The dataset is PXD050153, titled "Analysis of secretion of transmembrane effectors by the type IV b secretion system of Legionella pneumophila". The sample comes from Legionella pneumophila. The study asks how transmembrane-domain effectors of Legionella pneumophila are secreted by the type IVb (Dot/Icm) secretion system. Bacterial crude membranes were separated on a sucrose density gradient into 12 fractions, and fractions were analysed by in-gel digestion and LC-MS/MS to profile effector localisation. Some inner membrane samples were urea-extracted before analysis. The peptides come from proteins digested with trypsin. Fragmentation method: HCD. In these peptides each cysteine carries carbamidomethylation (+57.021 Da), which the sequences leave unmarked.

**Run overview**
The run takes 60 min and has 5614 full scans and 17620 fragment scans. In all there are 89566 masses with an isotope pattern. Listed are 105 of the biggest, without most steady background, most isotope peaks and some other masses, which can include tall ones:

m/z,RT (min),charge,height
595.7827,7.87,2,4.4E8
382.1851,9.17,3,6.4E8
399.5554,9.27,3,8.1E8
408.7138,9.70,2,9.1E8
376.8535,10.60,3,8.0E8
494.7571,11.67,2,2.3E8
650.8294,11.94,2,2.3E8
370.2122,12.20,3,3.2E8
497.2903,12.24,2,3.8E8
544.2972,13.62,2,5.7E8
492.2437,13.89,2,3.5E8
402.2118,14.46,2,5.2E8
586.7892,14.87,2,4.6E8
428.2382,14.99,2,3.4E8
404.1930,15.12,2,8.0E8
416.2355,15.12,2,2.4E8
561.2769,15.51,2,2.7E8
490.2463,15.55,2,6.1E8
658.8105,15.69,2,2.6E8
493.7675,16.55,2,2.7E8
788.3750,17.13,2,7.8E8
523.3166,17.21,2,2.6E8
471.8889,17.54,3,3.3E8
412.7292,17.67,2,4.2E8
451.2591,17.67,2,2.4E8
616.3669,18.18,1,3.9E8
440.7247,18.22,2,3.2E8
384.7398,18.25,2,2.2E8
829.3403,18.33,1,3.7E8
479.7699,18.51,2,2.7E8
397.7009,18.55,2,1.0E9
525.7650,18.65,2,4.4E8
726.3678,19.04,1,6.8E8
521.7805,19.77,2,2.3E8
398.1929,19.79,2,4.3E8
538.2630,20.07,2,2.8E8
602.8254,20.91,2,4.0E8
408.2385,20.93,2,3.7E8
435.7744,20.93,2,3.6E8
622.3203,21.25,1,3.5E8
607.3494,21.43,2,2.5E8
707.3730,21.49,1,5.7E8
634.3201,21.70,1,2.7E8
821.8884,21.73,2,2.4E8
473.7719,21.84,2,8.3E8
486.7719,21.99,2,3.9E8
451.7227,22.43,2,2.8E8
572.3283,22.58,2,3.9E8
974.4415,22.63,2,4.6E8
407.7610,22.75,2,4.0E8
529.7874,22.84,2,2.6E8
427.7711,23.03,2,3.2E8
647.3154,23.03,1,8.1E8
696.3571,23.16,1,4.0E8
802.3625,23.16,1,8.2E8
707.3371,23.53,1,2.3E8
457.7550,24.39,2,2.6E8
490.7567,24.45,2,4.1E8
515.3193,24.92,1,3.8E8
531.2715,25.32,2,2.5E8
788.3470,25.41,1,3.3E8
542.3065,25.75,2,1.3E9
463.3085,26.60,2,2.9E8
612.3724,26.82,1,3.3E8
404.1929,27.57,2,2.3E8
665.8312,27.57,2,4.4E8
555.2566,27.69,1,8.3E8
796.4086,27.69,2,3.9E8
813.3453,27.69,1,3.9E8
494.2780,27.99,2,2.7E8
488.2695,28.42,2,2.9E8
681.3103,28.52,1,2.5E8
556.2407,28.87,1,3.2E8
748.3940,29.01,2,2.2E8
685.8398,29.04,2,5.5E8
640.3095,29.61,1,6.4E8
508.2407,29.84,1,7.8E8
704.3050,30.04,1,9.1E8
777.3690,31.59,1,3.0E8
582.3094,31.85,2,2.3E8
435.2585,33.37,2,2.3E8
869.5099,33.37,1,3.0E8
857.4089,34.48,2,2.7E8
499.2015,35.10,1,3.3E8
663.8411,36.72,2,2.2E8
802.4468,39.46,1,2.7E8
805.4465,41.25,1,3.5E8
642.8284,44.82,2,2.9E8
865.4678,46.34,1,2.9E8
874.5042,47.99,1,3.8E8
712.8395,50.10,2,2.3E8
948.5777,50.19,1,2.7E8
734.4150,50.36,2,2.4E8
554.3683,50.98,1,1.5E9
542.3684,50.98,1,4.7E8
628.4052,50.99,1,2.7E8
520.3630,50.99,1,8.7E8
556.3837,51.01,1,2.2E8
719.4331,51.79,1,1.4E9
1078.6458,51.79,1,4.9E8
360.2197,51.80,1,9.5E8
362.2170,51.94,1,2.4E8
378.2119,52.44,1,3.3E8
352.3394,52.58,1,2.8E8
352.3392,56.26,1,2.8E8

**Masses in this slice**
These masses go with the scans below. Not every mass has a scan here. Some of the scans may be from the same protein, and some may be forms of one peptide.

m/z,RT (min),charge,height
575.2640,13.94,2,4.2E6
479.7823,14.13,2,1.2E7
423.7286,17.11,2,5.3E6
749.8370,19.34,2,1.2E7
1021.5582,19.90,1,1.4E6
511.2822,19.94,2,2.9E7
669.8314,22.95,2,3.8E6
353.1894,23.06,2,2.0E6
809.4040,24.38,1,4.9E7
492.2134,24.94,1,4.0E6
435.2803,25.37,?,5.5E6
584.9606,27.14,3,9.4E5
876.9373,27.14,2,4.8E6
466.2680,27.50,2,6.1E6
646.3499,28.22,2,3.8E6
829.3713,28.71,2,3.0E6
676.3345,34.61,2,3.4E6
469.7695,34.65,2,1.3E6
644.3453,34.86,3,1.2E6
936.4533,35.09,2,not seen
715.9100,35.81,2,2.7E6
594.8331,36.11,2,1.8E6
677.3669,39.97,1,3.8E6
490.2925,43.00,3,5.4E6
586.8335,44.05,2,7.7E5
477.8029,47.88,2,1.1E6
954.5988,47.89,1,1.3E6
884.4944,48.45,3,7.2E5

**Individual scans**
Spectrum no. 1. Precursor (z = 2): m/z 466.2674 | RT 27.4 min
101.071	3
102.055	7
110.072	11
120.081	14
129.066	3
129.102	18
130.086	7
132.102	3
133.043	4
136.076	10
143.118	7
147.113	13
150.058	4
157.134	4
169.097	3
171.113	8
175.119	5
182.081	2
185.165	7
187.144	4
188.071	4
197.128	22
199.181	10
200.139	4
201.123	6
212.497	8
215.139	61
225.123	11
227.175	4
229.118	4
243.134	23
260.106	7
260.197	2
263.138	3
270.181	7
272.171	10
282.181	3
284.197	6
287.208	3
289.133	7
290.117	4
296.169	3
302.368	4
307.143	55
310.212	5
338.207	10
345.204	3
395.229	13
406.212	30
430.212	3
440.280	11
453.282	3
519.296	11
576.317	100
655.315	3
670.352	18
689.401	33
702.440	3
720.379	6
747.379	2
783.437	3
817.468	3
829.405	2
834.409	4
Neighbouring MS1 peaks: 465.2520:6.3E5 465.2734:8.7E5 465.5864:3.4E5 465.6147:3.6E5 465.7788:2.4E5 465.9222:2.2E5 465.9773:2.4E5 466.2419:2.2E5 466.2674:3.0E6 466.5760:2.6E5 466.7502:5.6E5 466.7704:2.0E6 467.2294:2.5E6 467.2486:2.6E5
Ion assignments:
147.113,y1 +K
307.143,y2 +C
406.212,y3 +V
519.296,y4 +L
576.317,y5 +G
689.401,y6 +I
345.204,y6++
243.134,b2 +EL
129.102,y1-H2O
130.086,y1-NH3
289.133,y2-H2O
290.117,y2-NH3
225.123,b2-H2O
338.207,b3-H2O
395.229,b4-H2O
102.055,a1
215.139,a2
143.118,IG-CO internal
171.113,IG internal
199.181,LI-CO internal
227.175,LI internal
260.106,VC internal
270.181,GLV internal
284.197,LIG internal
430.212,GLVC internal
133.043,immonium C(cam)
Best hit: ELIGLVCK [very strong, 98%]
From: Flagella basal body P-ring formation protein FlgA (flgA, A0A131L5M0)

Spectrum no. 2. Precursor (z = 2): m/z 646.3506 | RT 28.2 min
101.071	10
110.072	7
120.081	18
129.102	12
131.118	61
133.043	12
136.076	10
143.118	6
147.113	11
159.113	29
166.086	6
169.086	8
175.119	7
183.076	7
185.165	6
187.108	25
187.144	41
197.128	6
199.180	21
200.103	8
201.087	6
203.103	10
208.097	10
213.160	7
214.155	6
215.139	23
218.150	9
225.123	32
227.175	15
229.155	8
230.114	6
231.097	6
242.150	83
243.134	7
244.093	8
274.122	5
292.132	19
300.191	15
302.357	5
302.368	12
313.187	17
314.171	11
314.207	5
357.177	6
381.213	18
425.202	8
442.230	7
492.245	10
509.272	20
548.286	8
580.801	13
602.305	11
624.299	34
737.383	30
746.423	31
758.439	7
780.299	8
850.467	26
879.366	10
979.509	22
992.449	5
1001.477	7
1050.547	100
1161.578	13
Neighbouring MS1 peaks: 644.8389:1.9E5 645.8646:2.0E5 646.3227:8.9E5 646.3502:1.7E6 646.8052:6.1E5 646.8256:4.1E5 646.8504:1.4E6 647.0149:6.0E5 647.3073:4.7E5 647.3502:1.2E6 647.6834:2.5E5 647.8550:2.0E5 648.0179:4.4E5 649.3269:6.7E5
Ion assignments:
147.113,y1 +K
218.150,y2 +A
381.213,y3 +Y
509.272,y4 +Q
624.299,y5 +D
737.383,y6 +I
850.467,y7 +L
979.509,y8 +E
1050.547,y9 +A
242.150,b2 +LQ
313.187,b3 +A
442.230,b4 +E
129.102,y1-H2O
492.245,y4-NH3
1161.578,y10-NH3
580.801,y10-H2O++
225.123,b2-NH3
425.202,b4-NH3
214.155,a2
183.076,AE-H2O internal
199.180,LI-CO internal
200.103,QA internal
201.087,AE internal
215.139,EL-CO internal
227.175,LI internal
243.134,EL internal
244.093,DQ internal
314.171,AEL internal
357.177,IDQ internal
101.071,immonium Q
136.076,immonium Y
Best hit: LQAELIDQYAK [very strong, 99%]
From: NAD(P) transhydrogenase subunit alpha part 1 (pntAa, Q5ZX56)

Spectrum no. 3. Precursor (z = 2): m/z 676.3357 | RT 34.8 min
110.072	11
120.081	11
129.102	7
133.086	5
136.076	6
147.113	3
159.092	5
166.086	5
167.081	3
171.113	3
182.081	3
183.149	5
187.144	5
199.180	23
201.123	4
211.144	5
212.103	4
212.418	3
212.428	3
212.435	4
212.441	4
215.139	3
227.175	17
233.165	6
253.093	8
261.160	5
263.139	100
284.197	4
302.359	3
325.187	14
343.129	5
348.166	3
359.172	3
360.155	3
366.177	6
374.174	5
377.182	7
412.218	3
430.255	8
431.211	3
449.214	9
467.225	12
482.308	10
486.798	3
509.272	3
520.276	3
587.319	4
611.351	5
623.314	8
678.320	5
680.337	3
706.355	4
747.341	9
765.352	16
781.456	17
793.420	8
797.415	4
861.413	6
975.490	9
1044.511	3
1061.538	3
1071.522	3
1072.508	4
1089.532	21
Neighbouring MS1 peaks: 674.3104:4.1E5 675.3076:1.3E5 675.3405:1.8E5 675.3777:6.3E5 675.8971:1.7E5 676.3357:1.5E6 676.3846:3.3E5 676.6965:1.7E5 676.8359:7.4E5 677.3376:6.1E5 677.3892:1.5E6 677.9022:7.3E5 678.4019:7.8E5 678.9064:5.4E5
Ion assignments:
166.086,y1 +F
263.139,y2 +P
377.182,y3 +N
587.319,y5 +PL
253.093,b2 +HD
366.177,b3 +I
467.225,b4 +T
678.320,b6 +PN
765.352,b7 +S
975.490,b9 +PL
1089.532,b10 +N
359.172,y3-H2O
360.155,y3-NH3
348.166,b3-H2O
449.214,b4-H2O
747.341,b7-H2O
374.174,b7-H2O++
1071.522,b10-H2O
1072.508,b10-NH3
1061.538,a10
183.149,PL-CO internal
187.144,IT-CO internal
211.144,PL internal
212.103,PN internal
215.139,IT internal
325.187,PLN internal
412.218,NSPL internal
509.272,PNSPL internal
623.314,PNSPLN internal
110.072,immonium H
120.081,immonium F
Best hit: HDITPNSPLNPF [very strong, 99%]
From: Flagella basal body P-ring formation protein FlgA (flgA, A0A131L5M0)

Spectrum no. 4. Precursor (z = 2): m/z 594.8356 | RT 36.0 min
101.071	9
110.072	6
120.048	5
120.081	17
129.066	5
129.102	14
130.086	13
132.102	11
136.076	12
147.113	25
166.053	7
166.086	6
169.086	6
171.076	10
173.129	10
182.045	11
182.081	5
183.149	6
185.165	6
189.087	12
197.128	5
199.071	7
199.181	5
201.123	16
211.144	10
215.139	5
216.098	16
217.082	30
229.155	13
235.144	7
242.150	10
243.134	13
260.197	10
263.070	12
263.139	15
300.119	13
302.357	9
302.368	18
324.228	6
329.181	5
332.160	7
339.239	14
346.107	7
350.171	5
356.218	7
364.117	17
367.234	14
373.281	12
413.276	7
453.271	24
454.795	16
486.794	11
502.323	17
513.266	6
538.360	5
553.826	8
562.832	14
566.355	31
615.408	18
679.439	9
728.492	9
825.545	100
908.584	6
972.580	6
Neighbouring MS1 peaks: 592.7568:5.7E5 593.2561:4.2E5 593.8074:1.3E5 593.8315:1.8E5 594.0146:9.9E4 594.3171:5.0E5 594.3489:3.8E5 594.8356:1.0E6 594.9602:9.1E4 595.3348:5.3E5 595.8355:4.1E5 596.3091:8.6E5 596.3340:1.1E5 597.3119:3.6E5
Ion assignments:
147.113,y1 +K
260.197,y2 +I
373.281,y3 +I
502.323,y4 +E
615.408,y5 +I
728.492,y6 +L
825.545,y7 +P
413.276,y7++
972.580,y8 +M[Oxidation]
486.794,y8++
217.082,b2 +TD
364.117,b3 +M[Oxidation]
129.102,y1-H2O
130.086,y1-NH3
908.584,y8-CH4SO
454.795,y8-CH4SO++
199.071,b2-H2O
300.119,b3-CH4SO
346.107,b3-H2O
189.087,a2
562.832,p-CH4SO++
324.228,PLI internal
356.218,LIE internal
453.271,PLIE internal
566.355,PLIEI internal
679.439,PLIEII internal
Best hit: TDM[Oxidation]PLIEIIK [strong, 90%]
From: Amino acid permease (JBJ86_06560, A0AAN5T0G7)

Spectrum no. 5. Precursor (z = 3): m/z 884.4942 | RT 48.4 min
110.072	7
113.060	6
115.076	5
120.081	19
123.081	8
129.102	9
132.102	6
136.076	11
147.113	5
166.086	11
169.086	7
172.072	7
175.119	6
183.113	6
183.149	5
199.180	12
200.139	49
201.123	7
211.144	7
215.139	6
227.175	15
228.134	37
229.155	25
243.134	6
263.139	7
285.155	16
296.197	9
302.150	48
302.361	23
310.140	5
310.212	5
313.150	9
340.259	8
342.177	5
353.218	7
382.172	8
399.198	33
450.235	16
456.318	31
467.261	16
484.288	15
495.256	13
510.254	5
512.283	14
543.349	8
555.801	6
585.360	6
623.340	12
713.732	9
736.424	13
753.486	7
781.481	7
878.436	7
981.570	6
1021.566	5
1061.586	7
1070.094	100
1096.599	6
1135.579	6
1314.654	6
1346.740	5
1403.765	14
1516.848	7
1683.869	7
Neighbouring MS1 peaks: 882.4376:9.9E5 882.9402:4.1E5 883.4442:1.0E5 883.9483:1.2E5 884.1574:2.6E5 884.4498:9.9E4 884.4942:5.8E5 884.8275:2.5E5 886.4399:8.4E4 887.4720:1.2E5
Ion assignments:
147.113,y1 +K
456.318,y4 +PLV
543.349,y5 +S
753.486,y7 +PL
981.570,y9 +NN
1096.599,y10 +D
1346.740,y12 +HI
1403.765,y13 +G
1516.848,y14 +I
1021.566,y19++
1070.094,y20++ +P
228.134,b2 +NL
342.177,b3 +N
399.198,b4 +G
512.283,b5 +L
129.102,y1-H2O
229.155,y2-NH3
1061.586,y20-NH3++
382.172,b4-NH3
495.256,b5-NH3
200.139,a2
484.288,a5
172.072,NG internal
183.113,SL-H2O internal
183.149,LP-CO internal
199.180,LI-CO internal
201.123,SL internal
211.144,LP internal
227.175,LI internal
285.155,LNG internal
310.140,PPD internal
310.212,PLV internal
340.259,LII internal
510.254,PPDSL internal
623.340,PPDSLI internal
110.072,immonium H
Best hit: NLNGLPPDSLIIGHIDNNPLSPLVK as its M+1 isotope [very strong, 99%]
From: NAD(P) transhydrogenase subunit alpha part 1 (pntAa, Q5ZX56)

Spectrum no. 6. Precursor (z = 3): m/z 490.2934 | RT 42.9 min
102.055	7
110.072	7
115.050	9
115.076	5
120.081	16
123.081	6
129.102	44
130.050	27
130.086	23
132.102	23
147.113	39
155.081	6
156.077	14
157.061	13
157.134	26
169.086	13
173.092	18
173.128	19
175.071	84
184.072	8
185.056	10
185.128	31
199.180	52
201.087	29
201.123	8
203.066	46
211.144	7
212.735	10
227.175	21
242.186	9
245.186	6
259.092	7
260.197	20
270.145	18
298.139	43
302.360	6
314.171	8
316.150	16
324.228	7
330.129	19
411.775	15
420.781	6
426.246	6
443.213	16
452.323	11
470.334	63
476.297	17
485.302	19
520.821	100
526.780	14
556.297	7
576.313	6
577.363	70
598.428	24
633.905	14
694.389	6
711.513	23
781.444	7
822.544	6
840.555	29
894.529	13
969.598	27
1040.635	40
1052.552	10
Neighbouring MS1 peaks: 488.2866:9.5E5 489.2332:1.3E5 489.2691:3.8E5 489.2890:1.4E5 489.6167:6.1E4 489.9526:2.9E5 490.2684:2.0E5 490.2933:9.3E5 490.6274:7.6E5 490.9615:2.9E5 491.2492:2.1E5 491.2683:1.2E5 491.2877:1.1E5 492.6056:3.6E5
Ion assignments:
147.113,y1 +K
260.197,y2 +L
470.334,y4 +PI
598.428,y5 +K
711.513,y6 +L
840.555,y7 +E
420.781,y7++
969.598,y8 +E
485.302,y8++
1040.635,y9 +A
520.821,y9++
577.363,y10++ +I
633.905,y11++ +L
203.066,b2 +DS
316.150,b3 +L
129.102,y1-H2O
130.086,y1-NH3
242.186,y2-H2O
452.323,y4-H2O
822.544,y7-H2O
411.775,y7-H2O++
476.297,y8-H2O++
185.056,b2-H2O
298.139,b3-H2O
175.071,a2
157.134,IA-CO internal
173.092,AE-CO internal
173.128,SL-CO internal
185.128,IA internal
199.180,LI-CO internal
201.087,AE internal
201.123,SL internal
211.144,PI internal
227.175,LI internal
259.092,EE internal
314.171,IAE internal
324.228,PIL internal
330.129,AEE internal
443.213,IAEE internal
102.055,immonium E
Best hit: DSLIAEELKPILK [moderate, 65%] / DSLIAEELKPLLK [very weak, 30%]
From: Uncharacterized protein (JBJ86_08895, A0A128P7Y6)

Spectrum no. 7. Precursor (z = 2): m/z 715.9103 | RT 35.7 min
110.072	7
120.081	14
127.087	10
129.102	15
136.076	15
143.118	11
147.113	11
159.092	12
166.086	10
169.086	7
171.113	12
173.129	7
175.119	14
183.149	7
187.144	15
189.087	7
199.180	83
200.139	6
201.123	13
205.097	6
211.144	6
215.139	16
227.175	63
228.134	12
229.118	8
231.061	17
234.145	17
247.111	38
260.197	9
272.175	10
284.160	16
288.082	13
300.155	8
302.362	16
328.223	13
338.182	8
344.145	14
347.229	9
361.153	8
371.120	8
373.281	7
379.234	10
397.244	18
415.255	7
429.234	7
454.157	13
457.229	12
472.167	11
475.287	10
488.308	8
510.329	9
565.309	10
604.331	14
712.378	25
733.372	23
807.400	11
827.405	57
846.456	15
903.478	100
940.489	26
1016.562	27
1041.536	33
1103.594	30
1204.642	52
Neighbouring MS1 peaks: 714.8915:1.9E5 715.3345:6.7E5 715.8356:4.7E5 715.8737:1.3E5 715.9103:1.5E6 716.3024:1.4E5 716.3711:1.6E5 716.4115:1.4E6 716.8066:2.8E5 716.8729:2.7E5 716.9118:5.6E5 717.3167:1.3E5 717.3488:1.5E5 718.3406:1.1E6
Ion assignments:
147.113,y1 +K
234.145,y2 +S
347.229,y3 +L
475.287,y4 +Q
604.331,y5 +E
733.372,y6 +E
846.456,y7 +L
903.478,y8 +G
1016.562,y9 +L
1103.594,y10 +S
1204.642,y11 +T
227.175,b2 +LL
328.223,b3 +T
415.255,b4 +S
129.102,y1-H2O
397.244,b4-H2O
510.329,b5-H2O
199.180,a2
143.118,LG-CO internal
171.113,LG internal
173.129,SL-CO internal
187.144,LT-CO internal
189.087,TS internal
201.123,SL internal
215.139,LT internal
300.155,GLE internal
Best hit: LLTSLGLEEQLSK [very strong, 99%]
From: ABC transporter ATP-binding protein (lolD_1, A0A2S8CD30)

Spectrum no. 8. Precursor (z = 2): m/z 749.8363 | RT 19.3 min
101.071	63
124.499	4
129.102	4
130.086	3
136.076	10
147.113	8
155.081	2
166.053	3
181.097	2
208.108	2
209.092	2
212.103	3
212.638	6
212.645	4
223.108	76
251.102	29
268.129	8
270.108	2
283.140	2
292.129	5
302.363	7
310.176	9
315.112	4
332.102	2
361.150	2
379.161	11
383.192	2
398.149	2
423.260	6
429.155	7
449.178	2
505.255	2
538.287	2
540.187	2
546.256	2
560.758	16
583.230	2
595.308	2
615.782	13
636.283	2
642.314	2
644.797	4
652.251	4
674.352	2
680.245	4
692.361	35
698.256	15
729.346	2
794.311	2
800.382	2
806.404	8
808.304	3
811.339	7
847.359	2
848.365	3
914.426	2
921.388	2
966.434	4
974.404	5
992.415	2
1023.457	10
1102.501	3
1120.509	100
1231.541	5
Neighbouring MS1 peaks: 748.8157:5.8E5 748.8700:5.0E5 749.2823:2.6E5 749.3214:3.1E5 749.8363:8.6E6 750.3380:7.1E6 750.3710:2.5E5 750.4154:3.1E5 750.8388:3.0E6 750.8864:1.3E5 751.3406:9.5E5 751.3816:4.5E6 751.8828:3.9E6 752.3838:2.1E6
Ion assignments:
147.113,y1 +K
310.176,y2 +Y
423.260,y3 +I
538.287,y4 +D
595.308,y5 +G
692.361,y6 +P
806.404,y7 +N
966.434,y8 +C
1023.457,y9 +G
1120.509,y10 +P
560.758,y10++
251.102,b2 +SY
379.161,b3 +Q
129.102,y1-H2O
130.086,y1-NH3
674.352,y6-H2O
1102.501,y10-H2O
1231.541,y11-NH3
615.782,y11-H2O++
361.150,b3-H2O
223.108,a2
155.081,PG internal
212.103,NP internal
270.108,PGD internal
283.140,QPG internal
292.129,YQ internal
315.112,PGC internal
332.102,GCN internal
383.192,PGDI internal
429.155,PGCN internal
546.256,PGDIY internal
583.230,PGCNPG internal
101.071,immonium Q
136.076,immonium Y
Best hit: SYQPGCNPGDIYK [very strong, 99%]
From: Uncharacterized protein (JBJ86_08895, A0A128P7Y6)

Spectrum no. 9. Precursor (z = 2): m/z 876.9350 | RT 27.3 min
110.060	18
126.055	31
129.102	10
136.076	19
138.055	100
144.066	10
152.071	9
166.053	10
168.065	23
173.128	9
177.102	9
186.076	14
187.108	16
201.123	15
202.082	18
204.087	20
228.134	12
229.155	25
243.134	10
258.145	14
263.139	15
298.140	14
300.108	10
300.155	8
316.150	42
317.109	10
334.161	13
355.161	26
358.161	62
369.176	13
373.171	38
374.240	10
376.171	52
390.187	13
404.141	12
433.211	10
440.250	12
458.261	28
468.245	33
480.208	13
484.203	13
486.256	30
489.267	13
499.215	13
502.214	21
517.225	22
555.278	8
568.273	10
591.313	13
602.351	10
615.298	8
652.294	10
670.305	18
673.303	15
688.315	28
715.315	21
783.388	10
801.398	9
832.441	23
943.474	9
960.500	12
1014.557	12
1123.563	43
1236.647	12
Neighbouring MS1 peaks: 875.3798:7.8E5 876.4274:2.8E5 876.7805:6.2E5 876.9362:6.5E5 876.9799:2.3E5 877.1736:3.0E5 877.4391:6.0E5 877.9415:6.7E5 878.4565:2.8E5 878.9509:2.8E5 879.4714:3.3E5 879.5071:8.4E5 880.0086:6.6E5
Ion assignments:
374.240,y3 +VQK
489.267,y4 +D
602.351,y5 +L
832.441,y7 +TE
960.500,y8 +Q
1123.563,y9 +Y
1236.647,y10 +I
201.123,b2 +IS
517.225,b5 +NSD
129.102,y1-H2O
258.145,y2-NH3
943.474,y8-NH3
298.140,b3-NH3
499.215,b5-H2O
173.128,a2
136.076,immonium Y
Best hit: ISNSDIYQTELDVQK [very strong, 99%]
From: Flagella basal body P-ring formation protein FlgA (flgA, A0A131L5M0)

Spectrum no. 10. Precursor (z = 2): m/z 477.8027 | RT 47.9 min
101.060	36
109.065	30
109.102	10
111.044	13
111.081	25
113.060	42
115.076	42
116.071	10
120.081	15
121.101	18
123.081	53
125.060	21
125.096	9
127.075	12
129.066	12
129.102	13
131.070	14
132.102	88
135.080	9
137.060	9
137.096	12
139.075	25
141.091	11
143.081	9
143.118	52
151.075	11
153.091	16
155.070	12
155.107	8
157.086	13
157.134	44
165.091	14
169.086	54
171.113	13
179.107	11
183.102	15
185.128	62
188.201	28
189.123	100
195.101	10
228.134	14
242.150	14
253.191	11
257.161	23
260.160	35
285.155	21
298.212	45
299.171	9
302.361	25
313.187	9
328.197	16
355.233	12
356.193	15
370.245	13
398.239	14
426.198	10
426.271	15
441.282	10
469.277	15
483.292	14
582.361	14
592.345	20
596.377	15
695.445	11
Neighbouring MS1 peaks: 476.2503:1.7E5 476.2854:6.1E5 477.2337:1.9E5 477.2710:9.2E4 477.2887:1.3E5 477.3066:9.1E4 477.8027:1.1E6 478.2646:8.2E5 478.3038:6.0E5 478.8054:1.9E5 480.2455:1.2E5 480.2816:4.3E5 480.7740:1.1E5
Ion assignments:
132.102,y1 +L
189.123,y2 +G
260.160,y3 +A
185.128,b2 +AL
298.212,b3 +I
596.377,b7
695.445,b8 +V
171.113,y2-H2O
242.150,y3-H2O
157.134,a2
228.134,AGV internal
285.155,GAGV internal
299.171,LGAG internal
355.233,ILGA internal
Best hit: ALILGAGVAGL [very strong, 99%]
From: NAD(P) transhydrogenase subunit alpha part 1 (pntAa, Q5ZX56)

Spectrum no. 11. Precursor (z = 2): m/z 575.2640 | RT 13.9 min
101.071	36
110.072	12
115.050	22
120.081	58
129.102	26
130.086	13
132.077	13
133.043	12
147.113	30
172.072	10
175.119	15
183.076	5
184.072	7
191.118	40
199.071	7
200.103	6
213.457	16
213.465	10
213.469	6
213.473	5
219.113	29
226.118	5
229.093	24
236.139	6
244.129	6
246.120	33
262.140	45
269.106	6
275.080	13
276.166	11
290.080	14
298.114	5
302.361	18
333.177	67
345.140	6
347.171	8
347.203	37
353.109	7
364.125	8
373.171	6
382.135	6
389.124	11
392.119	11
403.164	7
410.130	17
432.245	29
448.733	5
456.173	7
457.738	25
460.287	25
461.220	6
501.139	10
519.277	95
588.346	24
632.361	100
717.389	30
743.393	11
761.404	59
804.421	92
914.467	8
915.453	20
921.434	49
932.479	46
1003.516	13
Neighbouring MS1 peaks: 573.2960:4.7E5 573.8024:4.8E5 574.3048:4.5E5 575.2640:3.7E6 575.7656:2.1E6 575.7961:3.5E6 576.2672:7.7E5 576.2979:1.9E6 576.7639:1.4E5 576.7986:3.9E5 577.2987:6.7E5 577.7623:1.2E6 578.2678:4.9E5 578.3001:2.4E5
Ion assignments:
147.113,y1 +K
262.140,y2 +D
333.177,y3 +A
432.245,y4 +V
519.277,y5 +S
632.361,y6 +L
761.404,y7 +E
921.434,y8 +C
461.220,y8++
115.050,b2 +GG
229.093,b3 +N
389.124,b4 +C
129.102,y1-H2O
130.086,y1-NH3
244.129,y2-H2O
743.393,y7-H2O
501.139,b5-NH3
172.072,GN internal
275.080,NC internal
290.080,CE internal
373.171,SVAD internal
403.164,CEL internal
133.043,immonium C(cam)
Best hit: GGNCELSVADK [very strong, 99%]
From: NAD(P) transhydrogenase subunit alpha part 1 (pntAa, Q5ZX56)

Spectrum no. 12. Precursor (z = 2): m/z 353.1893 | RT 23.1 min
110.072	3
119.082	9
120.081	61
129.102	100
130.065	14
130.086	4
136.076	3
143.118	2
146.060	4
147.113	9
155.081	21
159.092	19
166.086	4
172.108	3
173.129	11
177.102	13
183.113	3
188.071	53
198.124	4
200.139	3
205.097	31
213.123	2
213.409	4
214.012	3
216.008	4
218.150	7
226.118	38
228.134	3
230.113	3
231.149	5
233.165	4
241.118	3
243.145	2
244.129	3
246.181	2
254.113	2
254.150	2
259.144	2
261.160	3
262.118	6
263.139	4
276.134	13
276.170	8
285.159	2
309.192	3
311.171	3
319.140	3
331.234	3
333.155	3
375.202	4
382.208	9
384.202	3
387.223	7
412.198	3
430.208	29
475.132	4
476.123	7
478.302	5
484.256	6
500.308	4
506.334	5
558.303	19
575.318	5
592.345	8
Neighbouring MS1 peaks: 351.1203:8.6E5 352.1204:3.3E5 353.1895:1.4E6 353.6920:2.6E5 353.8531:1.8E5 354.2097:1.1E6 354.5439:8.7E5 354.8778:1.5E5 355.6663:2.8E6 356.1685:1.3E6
Ion assignments: no assignments
Best hit: none found

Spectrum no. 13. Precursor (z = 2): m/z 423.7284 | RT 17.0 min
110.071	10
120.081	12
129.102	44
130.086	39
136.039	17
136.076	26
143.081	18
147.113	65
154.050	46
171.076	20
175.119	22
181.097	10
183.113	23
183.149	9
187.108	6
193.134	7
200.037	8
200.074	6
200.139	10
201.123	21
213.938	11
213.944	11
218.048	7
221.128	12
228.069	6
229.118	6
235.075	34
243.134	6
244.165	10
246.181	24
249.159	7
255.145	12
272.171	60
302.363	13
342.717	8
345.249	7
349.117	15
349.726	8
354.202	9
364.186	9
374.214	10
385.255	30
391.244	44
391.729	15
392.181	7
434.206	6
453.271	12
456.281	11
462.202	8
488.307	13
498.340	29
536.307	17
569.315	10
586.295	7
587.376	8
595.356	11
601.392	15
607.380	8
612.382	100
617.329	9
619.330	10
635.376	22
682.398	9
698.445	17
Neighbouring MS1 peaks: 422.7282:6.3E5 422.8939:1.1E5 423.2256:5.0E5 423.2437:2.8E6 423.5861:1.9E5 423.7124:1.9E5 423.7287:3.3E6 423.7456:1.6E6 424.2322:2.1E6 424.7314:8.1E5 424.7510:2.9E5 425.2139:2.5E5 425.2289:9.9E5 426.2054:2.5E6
Ion assignments:
175.119,y1 +R
272.171,y2 +P
385.255,y3 +I
498.340,y4 +L
612.382,y5 +N
235.075,b2 +SM[Oxidation]
349.117,b3 +N
462.202,b4 +L
255.145,y2-NH3
595.356,y5-NH3
171.076,b2-CH4SO
434.206,a4
391.729,p-CH4SO++
Best hit: SM[Oxidation]NLIPR [very strong, 99%]
From: NAD(P) transhydrogenase subunit alpha part 1 (pntAa, Q5ZX56)

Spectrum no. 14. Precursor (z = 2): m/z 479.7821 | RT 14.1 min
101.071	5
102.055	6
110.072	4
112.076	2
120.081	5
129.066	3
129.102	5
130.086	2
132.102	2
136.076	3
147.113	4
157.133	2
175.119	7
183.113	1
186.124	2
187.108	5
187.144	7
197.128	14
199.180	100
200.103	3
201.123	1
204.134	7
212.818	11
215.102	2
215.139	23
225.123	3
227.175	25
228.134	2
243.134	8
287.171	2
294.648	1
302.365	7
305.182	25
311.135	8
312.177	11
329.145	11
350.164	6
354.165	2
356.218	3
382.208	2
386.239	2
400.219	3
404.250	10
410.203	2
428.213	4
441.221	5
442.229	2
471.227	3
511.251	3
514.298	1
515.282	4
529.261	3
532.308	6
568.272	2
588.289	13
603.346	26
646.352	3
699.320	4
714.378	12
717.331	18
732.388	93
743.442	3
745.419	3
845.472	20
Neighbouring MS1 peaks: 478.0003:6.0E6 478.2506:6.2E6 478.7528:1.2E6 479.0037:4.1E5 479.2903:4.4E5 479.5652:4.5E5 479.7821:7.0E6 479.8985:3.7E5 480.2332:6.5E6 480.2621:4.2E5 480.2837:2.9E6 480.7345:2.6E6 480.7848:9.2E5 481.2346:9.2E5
Ion assignments:
147.113,y1 +K
204.134,y2 +G
305.182,y3 +T
404.250,y4 +V
532.308,y5 +Q
603.346,y6 +A
732.388,y7 +E
845.472,y8 +I
227.175,b2 +II
356.218,b3 +E
129.102,y1-H2O
130.086,y1-NH3
186.124,y2-H2O
187.108,y2-NH3
287.171,y3-H2O
386.239,y4-H2O
514.298,y5-H2O
515.282,y5-NH3
714.378,y7-H2O
199.180,a2
183.113,VT-H2O internal
200.103,AQ internal
201.123,VT internal
215.139,IE-CO internal
225.123,IE-H2O internal
228.134,QV internal
243.134,IE internal
311.135,EAQ-H2O internal
329.145,EAQ internal
400.219,AQVT internal
428.213,EAQV internal
442.229,IEAQ internal
101.071,immonium Q
102.055,immonium E
Best hit: IIEAQVTGK [very strong, 99%]
From: Flagella basal body P-ring formation protein FlgA (flgA, A0A131L5M0)

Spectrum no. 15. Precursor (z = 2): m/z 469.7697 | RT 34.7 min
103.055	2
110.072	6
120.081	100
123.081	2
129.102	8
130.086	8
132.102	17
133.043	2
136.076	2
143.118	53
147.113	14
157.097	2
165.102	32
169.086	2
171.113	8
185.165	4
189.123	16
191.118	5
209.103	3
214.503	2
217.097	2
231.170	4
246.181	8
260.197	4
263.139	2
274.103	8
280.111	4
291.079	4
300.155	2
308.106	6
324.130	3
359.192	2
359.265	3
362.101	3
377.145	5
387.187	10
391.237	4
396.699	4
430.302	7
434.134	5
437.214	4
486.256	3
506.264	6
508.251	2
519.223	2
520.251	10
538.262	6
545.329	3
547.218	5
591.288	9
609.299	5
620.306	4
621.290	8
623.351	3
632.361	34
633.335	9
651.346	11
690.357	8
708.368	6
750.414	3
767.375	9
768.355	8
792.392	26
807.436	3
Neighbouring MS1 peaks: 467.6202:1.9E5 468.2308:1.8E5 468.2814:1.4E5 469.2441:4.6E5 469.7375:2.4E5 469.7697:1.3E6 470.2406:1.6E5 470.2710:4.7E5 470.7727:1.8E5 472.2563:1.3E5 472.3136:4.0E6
Ion assignments:
132.102,y1 +L
189.123,y2 +G
324.130,b3 +HGE
437.214,b4 +I
538.262,b5 +T
651.346,b6 +I
750.414,b7 +V
807.436,b8 +G
171.113,y2-H2O
520.251,b5-H2O
633.335,b6-H2O
623.351,a6
110.072,immonium H
Best hit: HGEITIVGL [very strong, 99%]
From: NAD(P) transhydrogenase subunit alpha part 1 (pntAa, Q5ZX56)

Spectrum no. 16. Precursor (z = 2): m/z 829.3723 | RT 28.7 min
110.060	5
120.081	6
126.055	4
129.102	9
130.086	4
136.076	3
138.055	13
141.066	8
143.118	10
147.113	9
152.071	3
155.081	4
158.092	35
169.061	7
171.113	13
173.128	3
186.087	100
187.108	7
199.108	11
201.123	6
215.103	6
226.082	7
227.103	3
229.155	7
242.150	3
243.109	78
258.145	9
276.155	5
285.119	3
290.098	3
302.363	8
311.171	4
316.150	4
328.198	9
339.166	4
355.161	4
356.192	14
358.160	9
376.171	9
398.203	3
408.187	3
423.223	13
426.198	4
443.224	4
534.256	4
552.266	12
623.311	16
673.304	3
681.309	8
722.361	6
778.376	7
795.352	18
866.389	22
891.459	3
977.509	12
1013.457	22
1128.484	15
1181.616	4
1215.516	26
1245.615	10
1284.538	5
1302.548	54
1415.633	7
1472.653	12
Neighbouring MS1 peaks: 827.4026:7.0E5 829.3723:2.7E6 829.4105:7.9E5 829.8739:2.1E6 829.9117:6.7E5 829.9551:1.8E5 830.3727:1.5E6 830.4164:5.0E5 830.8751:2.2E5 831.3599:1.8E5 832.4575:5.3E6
Ion assignments:
147.113,y1 +K
276.155,y2 +E
423.223,y3 +F
552.266,y4 +E
681.309,y5 +E
795.352,y6 +N
866.389,y7 +A
1013.457,y8 +F
1128.484,y9 +D
1215.516,y10 +S
1302.548,y11 +S
1415.633,y12 +L
1472.653,y13 +G
186.087,b2 +NA
243.109,b3 +G
356.192,b4 +L
443.224,b5 +S
129.102,y1-H2O
130.086,y1-NH3
258.145,y2-H2O
534.256,y4-H2O
1284.538,y11-H2O
169.061,b2-NH3
226.082,b3-NH3
339.166,b4-NH3
426.198,b5-NH3
158.092,a2
328.198,a4
143.118,GL-CO internal
171.113,GL internal
173.128,LS-CO internal
201.123,LS internal
242.150,AGL internal
290.098,SSD internal
120.081,immonium F
Best hit: NAGLSSDFANEEFEK [very strong, 99%]
From: NAD(P) transhydrogenase subunit alpha part 1 (pntAa, Q5ZX56)

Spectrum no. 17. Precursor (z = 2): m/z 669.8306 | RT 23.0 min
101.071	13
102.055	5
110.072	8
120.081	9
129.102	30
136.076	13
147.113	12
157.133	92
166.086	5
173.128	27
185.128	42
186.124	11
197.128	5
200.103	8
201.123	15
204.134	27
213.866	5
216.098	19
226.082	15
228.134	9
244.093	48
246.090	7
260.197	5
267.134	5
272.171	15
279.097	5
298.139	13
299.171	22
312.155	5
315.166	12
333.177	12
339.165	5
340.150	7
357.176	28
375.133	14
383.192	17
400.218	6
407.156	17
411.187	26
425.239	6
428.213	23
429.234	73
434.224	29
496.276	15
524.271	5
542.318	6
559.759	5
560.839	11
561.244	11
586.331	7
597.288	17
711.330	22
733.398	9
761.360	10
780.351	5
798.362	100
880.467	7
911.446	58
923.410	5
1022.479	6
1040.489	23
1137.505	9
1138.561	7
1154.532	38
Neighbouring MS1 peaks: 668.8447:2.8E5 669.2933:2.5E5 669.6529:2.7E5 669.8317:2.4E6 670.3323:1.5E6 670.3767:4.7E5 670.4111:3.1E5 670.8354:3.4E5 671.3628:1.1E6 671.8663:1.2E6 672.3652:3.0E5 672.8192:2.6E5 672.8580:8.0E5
Ion assignments:
147.113,y1 +K
204.134,y2 +G
333.177,y3 +E
434.224,y4 +T
597.288,y5 +Y
711.330,y6 +N
798.362,y7 +S
911.446,y8 +L
1040.489,y9 +E
1154.532,y10 +N
185.128,b2 +AL
299.171,b3 +N
428.213,b4 +E
129.102,y1-H2O
186.124,y2-H2O
315.166,y3-H2O
780.351,y7-H2O
1022.479,y9-H2O
1137.505,y10-NH3
411.187,b4-NH3
524.271,b5-NH3
157.133,a2
400.218,a4
173.128,LS-CO internal
201.123,LS internal
216.098,NE-CO internal
226.082,NE-H2O internal
228.134,LN internal
244.093,NE internal
339.165,LNE-H2O internal
357.176,LNE internal
102.055,immonium E
136.076,immonium Y
Best hit: ALNELSNYTEGK [very strong, 99%]
From: Flagella basal body P-ring formation protein FlgA (flgA, A0A131L5M0)

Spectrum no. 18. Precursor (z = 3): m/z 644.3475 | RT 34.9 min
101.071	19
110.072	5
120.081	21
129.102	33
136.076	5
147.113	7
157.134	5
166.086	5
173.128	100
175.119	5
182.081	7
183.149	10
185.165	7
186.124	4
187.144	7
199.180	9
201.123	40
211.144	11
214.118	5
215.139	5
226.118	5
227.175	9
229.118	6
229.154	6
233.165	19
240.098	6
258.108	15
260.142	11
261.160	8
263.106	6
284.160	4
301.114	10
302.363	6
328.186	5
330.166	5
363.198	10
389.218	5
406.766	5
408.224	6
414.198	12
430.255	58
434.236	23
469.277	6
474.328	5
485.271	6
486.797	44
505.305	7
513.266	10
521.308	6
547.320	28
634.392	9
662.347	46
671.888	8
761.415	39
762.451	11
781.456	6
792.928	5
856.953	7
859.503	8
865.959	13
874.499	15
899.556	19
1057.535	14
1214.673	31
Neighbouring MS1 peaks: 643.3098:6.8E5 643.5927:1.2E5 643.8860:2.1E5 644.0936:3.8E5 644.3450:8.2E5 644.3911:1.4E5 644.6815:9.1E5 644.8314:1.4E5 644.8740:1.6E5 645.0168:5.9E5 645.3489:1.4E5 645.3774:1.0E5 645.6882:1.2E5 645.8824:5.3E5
Ion assignments:
175.119,y1 +R
363.198,y3 +TS
434.236,y4 +A
547.320,y5 +L
662.347,y6 +D
761.415,y7 +V
874.499,y8 +I
1214.673,y12
671.888,y13++ +K
865.959,y16++ +EQM
201.123,b2 +TV
330.166,b3 +E
1057.535,b10
792.928,y15-NH3++
856.953,y16-H2O++
173.128,a2
229.118,VE internal
240.098,EQ-H2O internal
258.108,EQ internal
260.142,MK internal
328.186,IVD internal
101.071,immonium Q
Best hit: TVEQMKPGSVIVDLATSR [very strong, 99%]
From: NAD(P) transhydrogenase subunit alpha part 1 (pntAa, Q5ZX56)

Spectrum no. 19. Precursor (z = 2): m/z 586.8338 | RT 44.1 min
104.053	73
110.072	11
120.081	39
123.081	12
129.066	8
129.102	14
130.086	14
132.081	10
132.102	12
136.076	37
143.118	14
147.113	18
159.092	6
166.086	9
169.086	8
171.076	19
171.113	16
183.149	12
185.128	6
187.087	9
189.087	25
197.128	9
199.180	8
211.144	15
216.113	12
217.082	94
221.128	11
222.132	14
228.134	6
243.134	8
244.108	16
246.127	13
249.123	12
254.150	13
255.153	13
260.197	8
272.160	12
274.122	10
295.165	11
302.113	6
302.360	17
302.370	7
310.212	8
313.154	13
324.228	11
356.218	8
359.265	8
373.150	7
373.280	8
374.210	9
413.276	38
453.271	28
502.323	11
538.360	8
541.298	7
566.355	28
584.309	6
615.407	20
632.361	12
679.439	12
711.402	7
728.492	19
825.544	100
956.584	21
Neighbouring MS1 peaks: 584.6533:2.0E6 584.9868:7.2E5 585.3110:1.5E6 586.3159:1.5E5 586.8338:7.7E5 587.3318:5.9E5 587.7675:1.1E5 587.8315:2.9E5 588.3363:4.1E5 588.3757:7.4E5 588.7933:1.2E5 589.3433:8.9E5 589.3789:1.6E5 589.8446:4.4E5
Compared with scan 4, the neutral mass is about 16.00 Da lighter. The peaks in common include that scan's y1, y2, y3, y4, y5, y6, y7 and y7++. Moved by the same mass: scan 4's y8 to 956.584.
Ion assignments:
147.113,y1 +K
260.197,y2 +I
373.280,y3 +I
502.323,y4 +E
615.407,y5 +I
728.492,y6 +L
825.544,y7 +P
413.276,y7++
956.584,y8 +M
217.082,b2 +TD
129.102,y1-H2O
130.086,y1-NH3
189.087,a2
183.149,PL-CO internal
211.144,PL internal
243.134,IE internal
324.228,PLI internal
356.218,LIE internal
453.271,PLIE internal
566.355,PLIEI internal
679.439,PLIEII internal
104.053,immonium M
Best hit: TDMPLIEIIK [very strong, 99%]
From: Amino acid permease (JBJ86_06560, A0AAN5T0G7)

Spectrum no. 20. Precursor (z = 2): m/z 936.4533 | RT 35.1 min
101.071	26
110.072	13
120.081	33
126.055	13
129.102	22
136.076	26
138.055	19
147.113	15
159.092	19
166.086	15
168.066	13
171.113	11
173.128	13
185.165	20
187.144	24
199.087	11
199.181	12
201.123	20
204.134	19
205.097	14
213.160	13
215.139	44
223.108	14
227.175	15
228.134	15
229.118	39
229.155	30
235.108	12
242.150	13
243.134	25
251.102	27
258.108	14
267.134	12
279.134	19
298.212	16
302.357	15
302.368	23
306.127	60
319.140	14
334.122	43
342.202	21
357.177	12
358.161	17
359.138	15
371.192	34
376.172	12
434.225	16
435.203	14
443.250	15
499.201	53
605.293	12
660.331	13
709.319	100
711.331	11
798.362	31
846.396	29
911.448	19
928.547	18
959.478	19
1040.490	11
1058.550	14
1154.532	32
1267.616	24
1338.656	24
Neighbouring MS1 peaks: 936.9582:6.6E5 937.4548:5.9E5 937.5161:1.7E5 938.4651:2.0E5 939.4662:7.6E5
Compared with scan 17, the neutral mass is about 533.25 Da heavier. Recurring here: that scan's y1, y2, y4, y6, y7, y8, y9 and y10.
Ion assignments:
147.113,y1 +K
204.134,y2 +G
434.225,y4 +TE
711.331,y6 +NY
798.362,y7 +S
911.448,y8 +L
1040.490,y9 +E
1154.532,y10 +N
1267.616,y11 +L
1338.656,y12 +A
243.134,b2 +IE
371.192,b3 +Q
605.293,b5 +YA
129.102,y1-H2O
215.139,a2
357.177,LNE internal
101.071,immonium Q
136.076,immonium Y
Best hit: IEQYALNELSNYTEGK [very strong, 99%]
From: Flagella basal body P-ring formation protein FlgA (flgA, A0A131L5M0)

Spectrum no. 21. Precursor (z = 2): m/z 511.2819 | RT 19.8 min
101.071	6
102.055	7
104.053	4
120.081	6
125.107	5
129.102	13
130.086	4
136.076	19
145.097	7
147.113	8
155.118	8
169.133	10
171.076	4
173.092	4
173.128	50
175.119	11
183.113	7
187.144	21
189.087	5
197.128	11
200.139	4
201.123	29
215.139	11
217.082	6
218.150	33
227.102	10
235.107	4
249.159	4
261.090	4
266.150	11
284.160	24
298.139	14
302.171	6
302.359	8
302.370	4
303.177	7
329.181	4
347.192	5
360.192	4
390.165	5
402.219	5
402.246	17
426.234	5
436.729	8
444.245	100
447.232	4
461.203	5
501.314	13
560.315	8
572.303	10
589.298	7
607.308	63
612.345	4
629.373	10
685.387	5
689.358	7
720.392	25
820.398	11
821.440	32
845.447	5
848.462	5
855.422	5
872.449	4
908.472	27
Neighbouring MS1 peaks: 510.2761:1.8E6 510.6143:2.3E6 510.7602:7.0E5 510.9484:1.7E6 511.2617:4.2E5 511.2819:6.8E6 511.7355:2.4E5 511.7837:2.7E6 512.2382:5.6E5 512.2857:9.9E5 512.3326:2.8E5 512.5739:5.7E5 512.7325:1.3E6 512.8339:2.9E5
Ion assignments:
147.113,y1 +K
218.150,y2 +A
347.192,y3 +E
444.245,y4 +P
607.308,y5 +Y
720.392,y6 +L
821.440,y7 +T
908.472,y8 +S
201.123,b2 +LS
302.171,b3 +T
129.102,y1-H2O
130.086,y1-NH3
200.139,y2-H2O
329.181,y3-H2O
426.234,y4-H2O
589.298,y5-H2O
402.219,y7-H2O++
183.113,b2-H2O
284.160,b3-H2O
173.128,a2
171.076,ST-H2O internal
187.144,TL-CO internal
189.087,ST internal
197.128,TL-H2O internal
215.139,TL internal
227.102,PE internal
298.139,PEA internal
390.165,YPE internal
461.203,YPEA internal
102.055,immonium E
136.076,immonium Y
Best hit: LSTLYPEAK [very strong, 99%]
From: Uncharacterized protein (JBJ86_08895, A0A128P7Y6)

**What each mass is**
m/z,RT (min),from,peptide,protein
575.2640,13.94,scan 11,GGNCELSVADK,pntAa
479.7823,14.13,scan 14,IIEAQVTGK,flgA
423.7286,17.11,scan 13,SM[Oxidation]NLIPR,pntAa
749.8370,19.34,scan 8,SYQPGCNPGDIYK,Uncharacterized protein (A0A128P7Y6)
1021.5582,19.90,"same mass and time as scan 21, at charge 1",LSTLYPEAK,Uncharacterized protein (A0A128P7Y6)
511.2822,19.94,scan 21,LSTLYPEAK,Uncharacterized protein (A0A128P7Y6)
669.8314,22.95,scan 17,ALNELSNYTEGK,flgA
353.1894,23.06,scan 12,not assigned,-
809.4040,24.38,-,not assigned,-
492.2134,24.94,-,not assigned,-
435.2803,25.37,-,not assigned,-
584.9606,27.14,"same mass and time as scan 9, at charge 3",ISNSDIYQTELDVQK,flgA
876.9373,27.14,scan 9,ISNSDIYQTELDVQK,flgA
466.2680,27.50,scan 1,ELIGLVCK,flgA
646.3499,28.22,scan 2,LQAELIDQYAK,pntAa
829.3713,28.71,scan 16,NAGLSSDFANEEFEK,pntAa
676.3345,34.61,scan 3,HDITPNSPLNPF,flgA
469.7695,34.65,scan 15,HGEITIVGL,pntAa
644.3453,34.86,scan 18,TVEQMKPGSVIVDLATSR,pntAa
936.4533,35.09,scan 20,IEQYALNELSNYTEGK,flgA
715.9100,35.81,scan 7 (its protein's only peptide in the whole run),LLTSLGLEEQLSK,ABC transporter ATP-binding protein (A0A2S8CD30) (rests on one peptide)
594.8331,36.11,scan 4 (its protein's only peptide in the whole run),TDM[Oxidation]PLIEIIK,Amino acid permease (A0AAN5T0G7) (rests on one peptide)
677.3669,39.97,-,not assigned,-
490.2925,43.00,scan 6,DSLIAEELKPILK (I or L uncertain),Uncharacterized protein (A0A128P7Y6)
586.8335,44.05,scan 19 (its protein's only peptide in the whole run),TDMPLIEIIK,Amino acid permease (A0AAN5T0G7) (rests on one peptide)
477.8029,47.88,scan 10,ALILGAGVAGL,pntAa
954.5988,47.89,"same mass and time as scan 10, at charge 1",ALILGAGVAGL,pntAa
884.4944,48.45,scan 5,NLNGLPPDSLIIGHIDNNPLSPLVK as its M+1 isotope,pntAa

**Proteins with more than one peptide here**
- Scans 1, 3, 9, 14, 17 and 20: 6 peptides of Flagella basal body P-ring formation protein FlgA (flgA, A0A131L5M0). These scans cover residues 32-47, 123-137, 148-167 and 218-226 of its 233 residues.
- Scans 2, 5, 10, 11, 13, 15, 16 and 18: 8 peptides of NAD(P) transhydrogenase subunit alpha part 1 (pntAa, Q5ZX56). These scans cover residues 37-51, 80-104, 115-121, 169-179, 238-248, 272-300 and 304-312 of its 377 residues.
- Scans 6, 8 and 21: 3 peptides of Uncharacterized protein (JBJ86_08895, A0A128P7Y6). These scans cover residues 105-117, 134-142 and 155-167 of its 181 residues.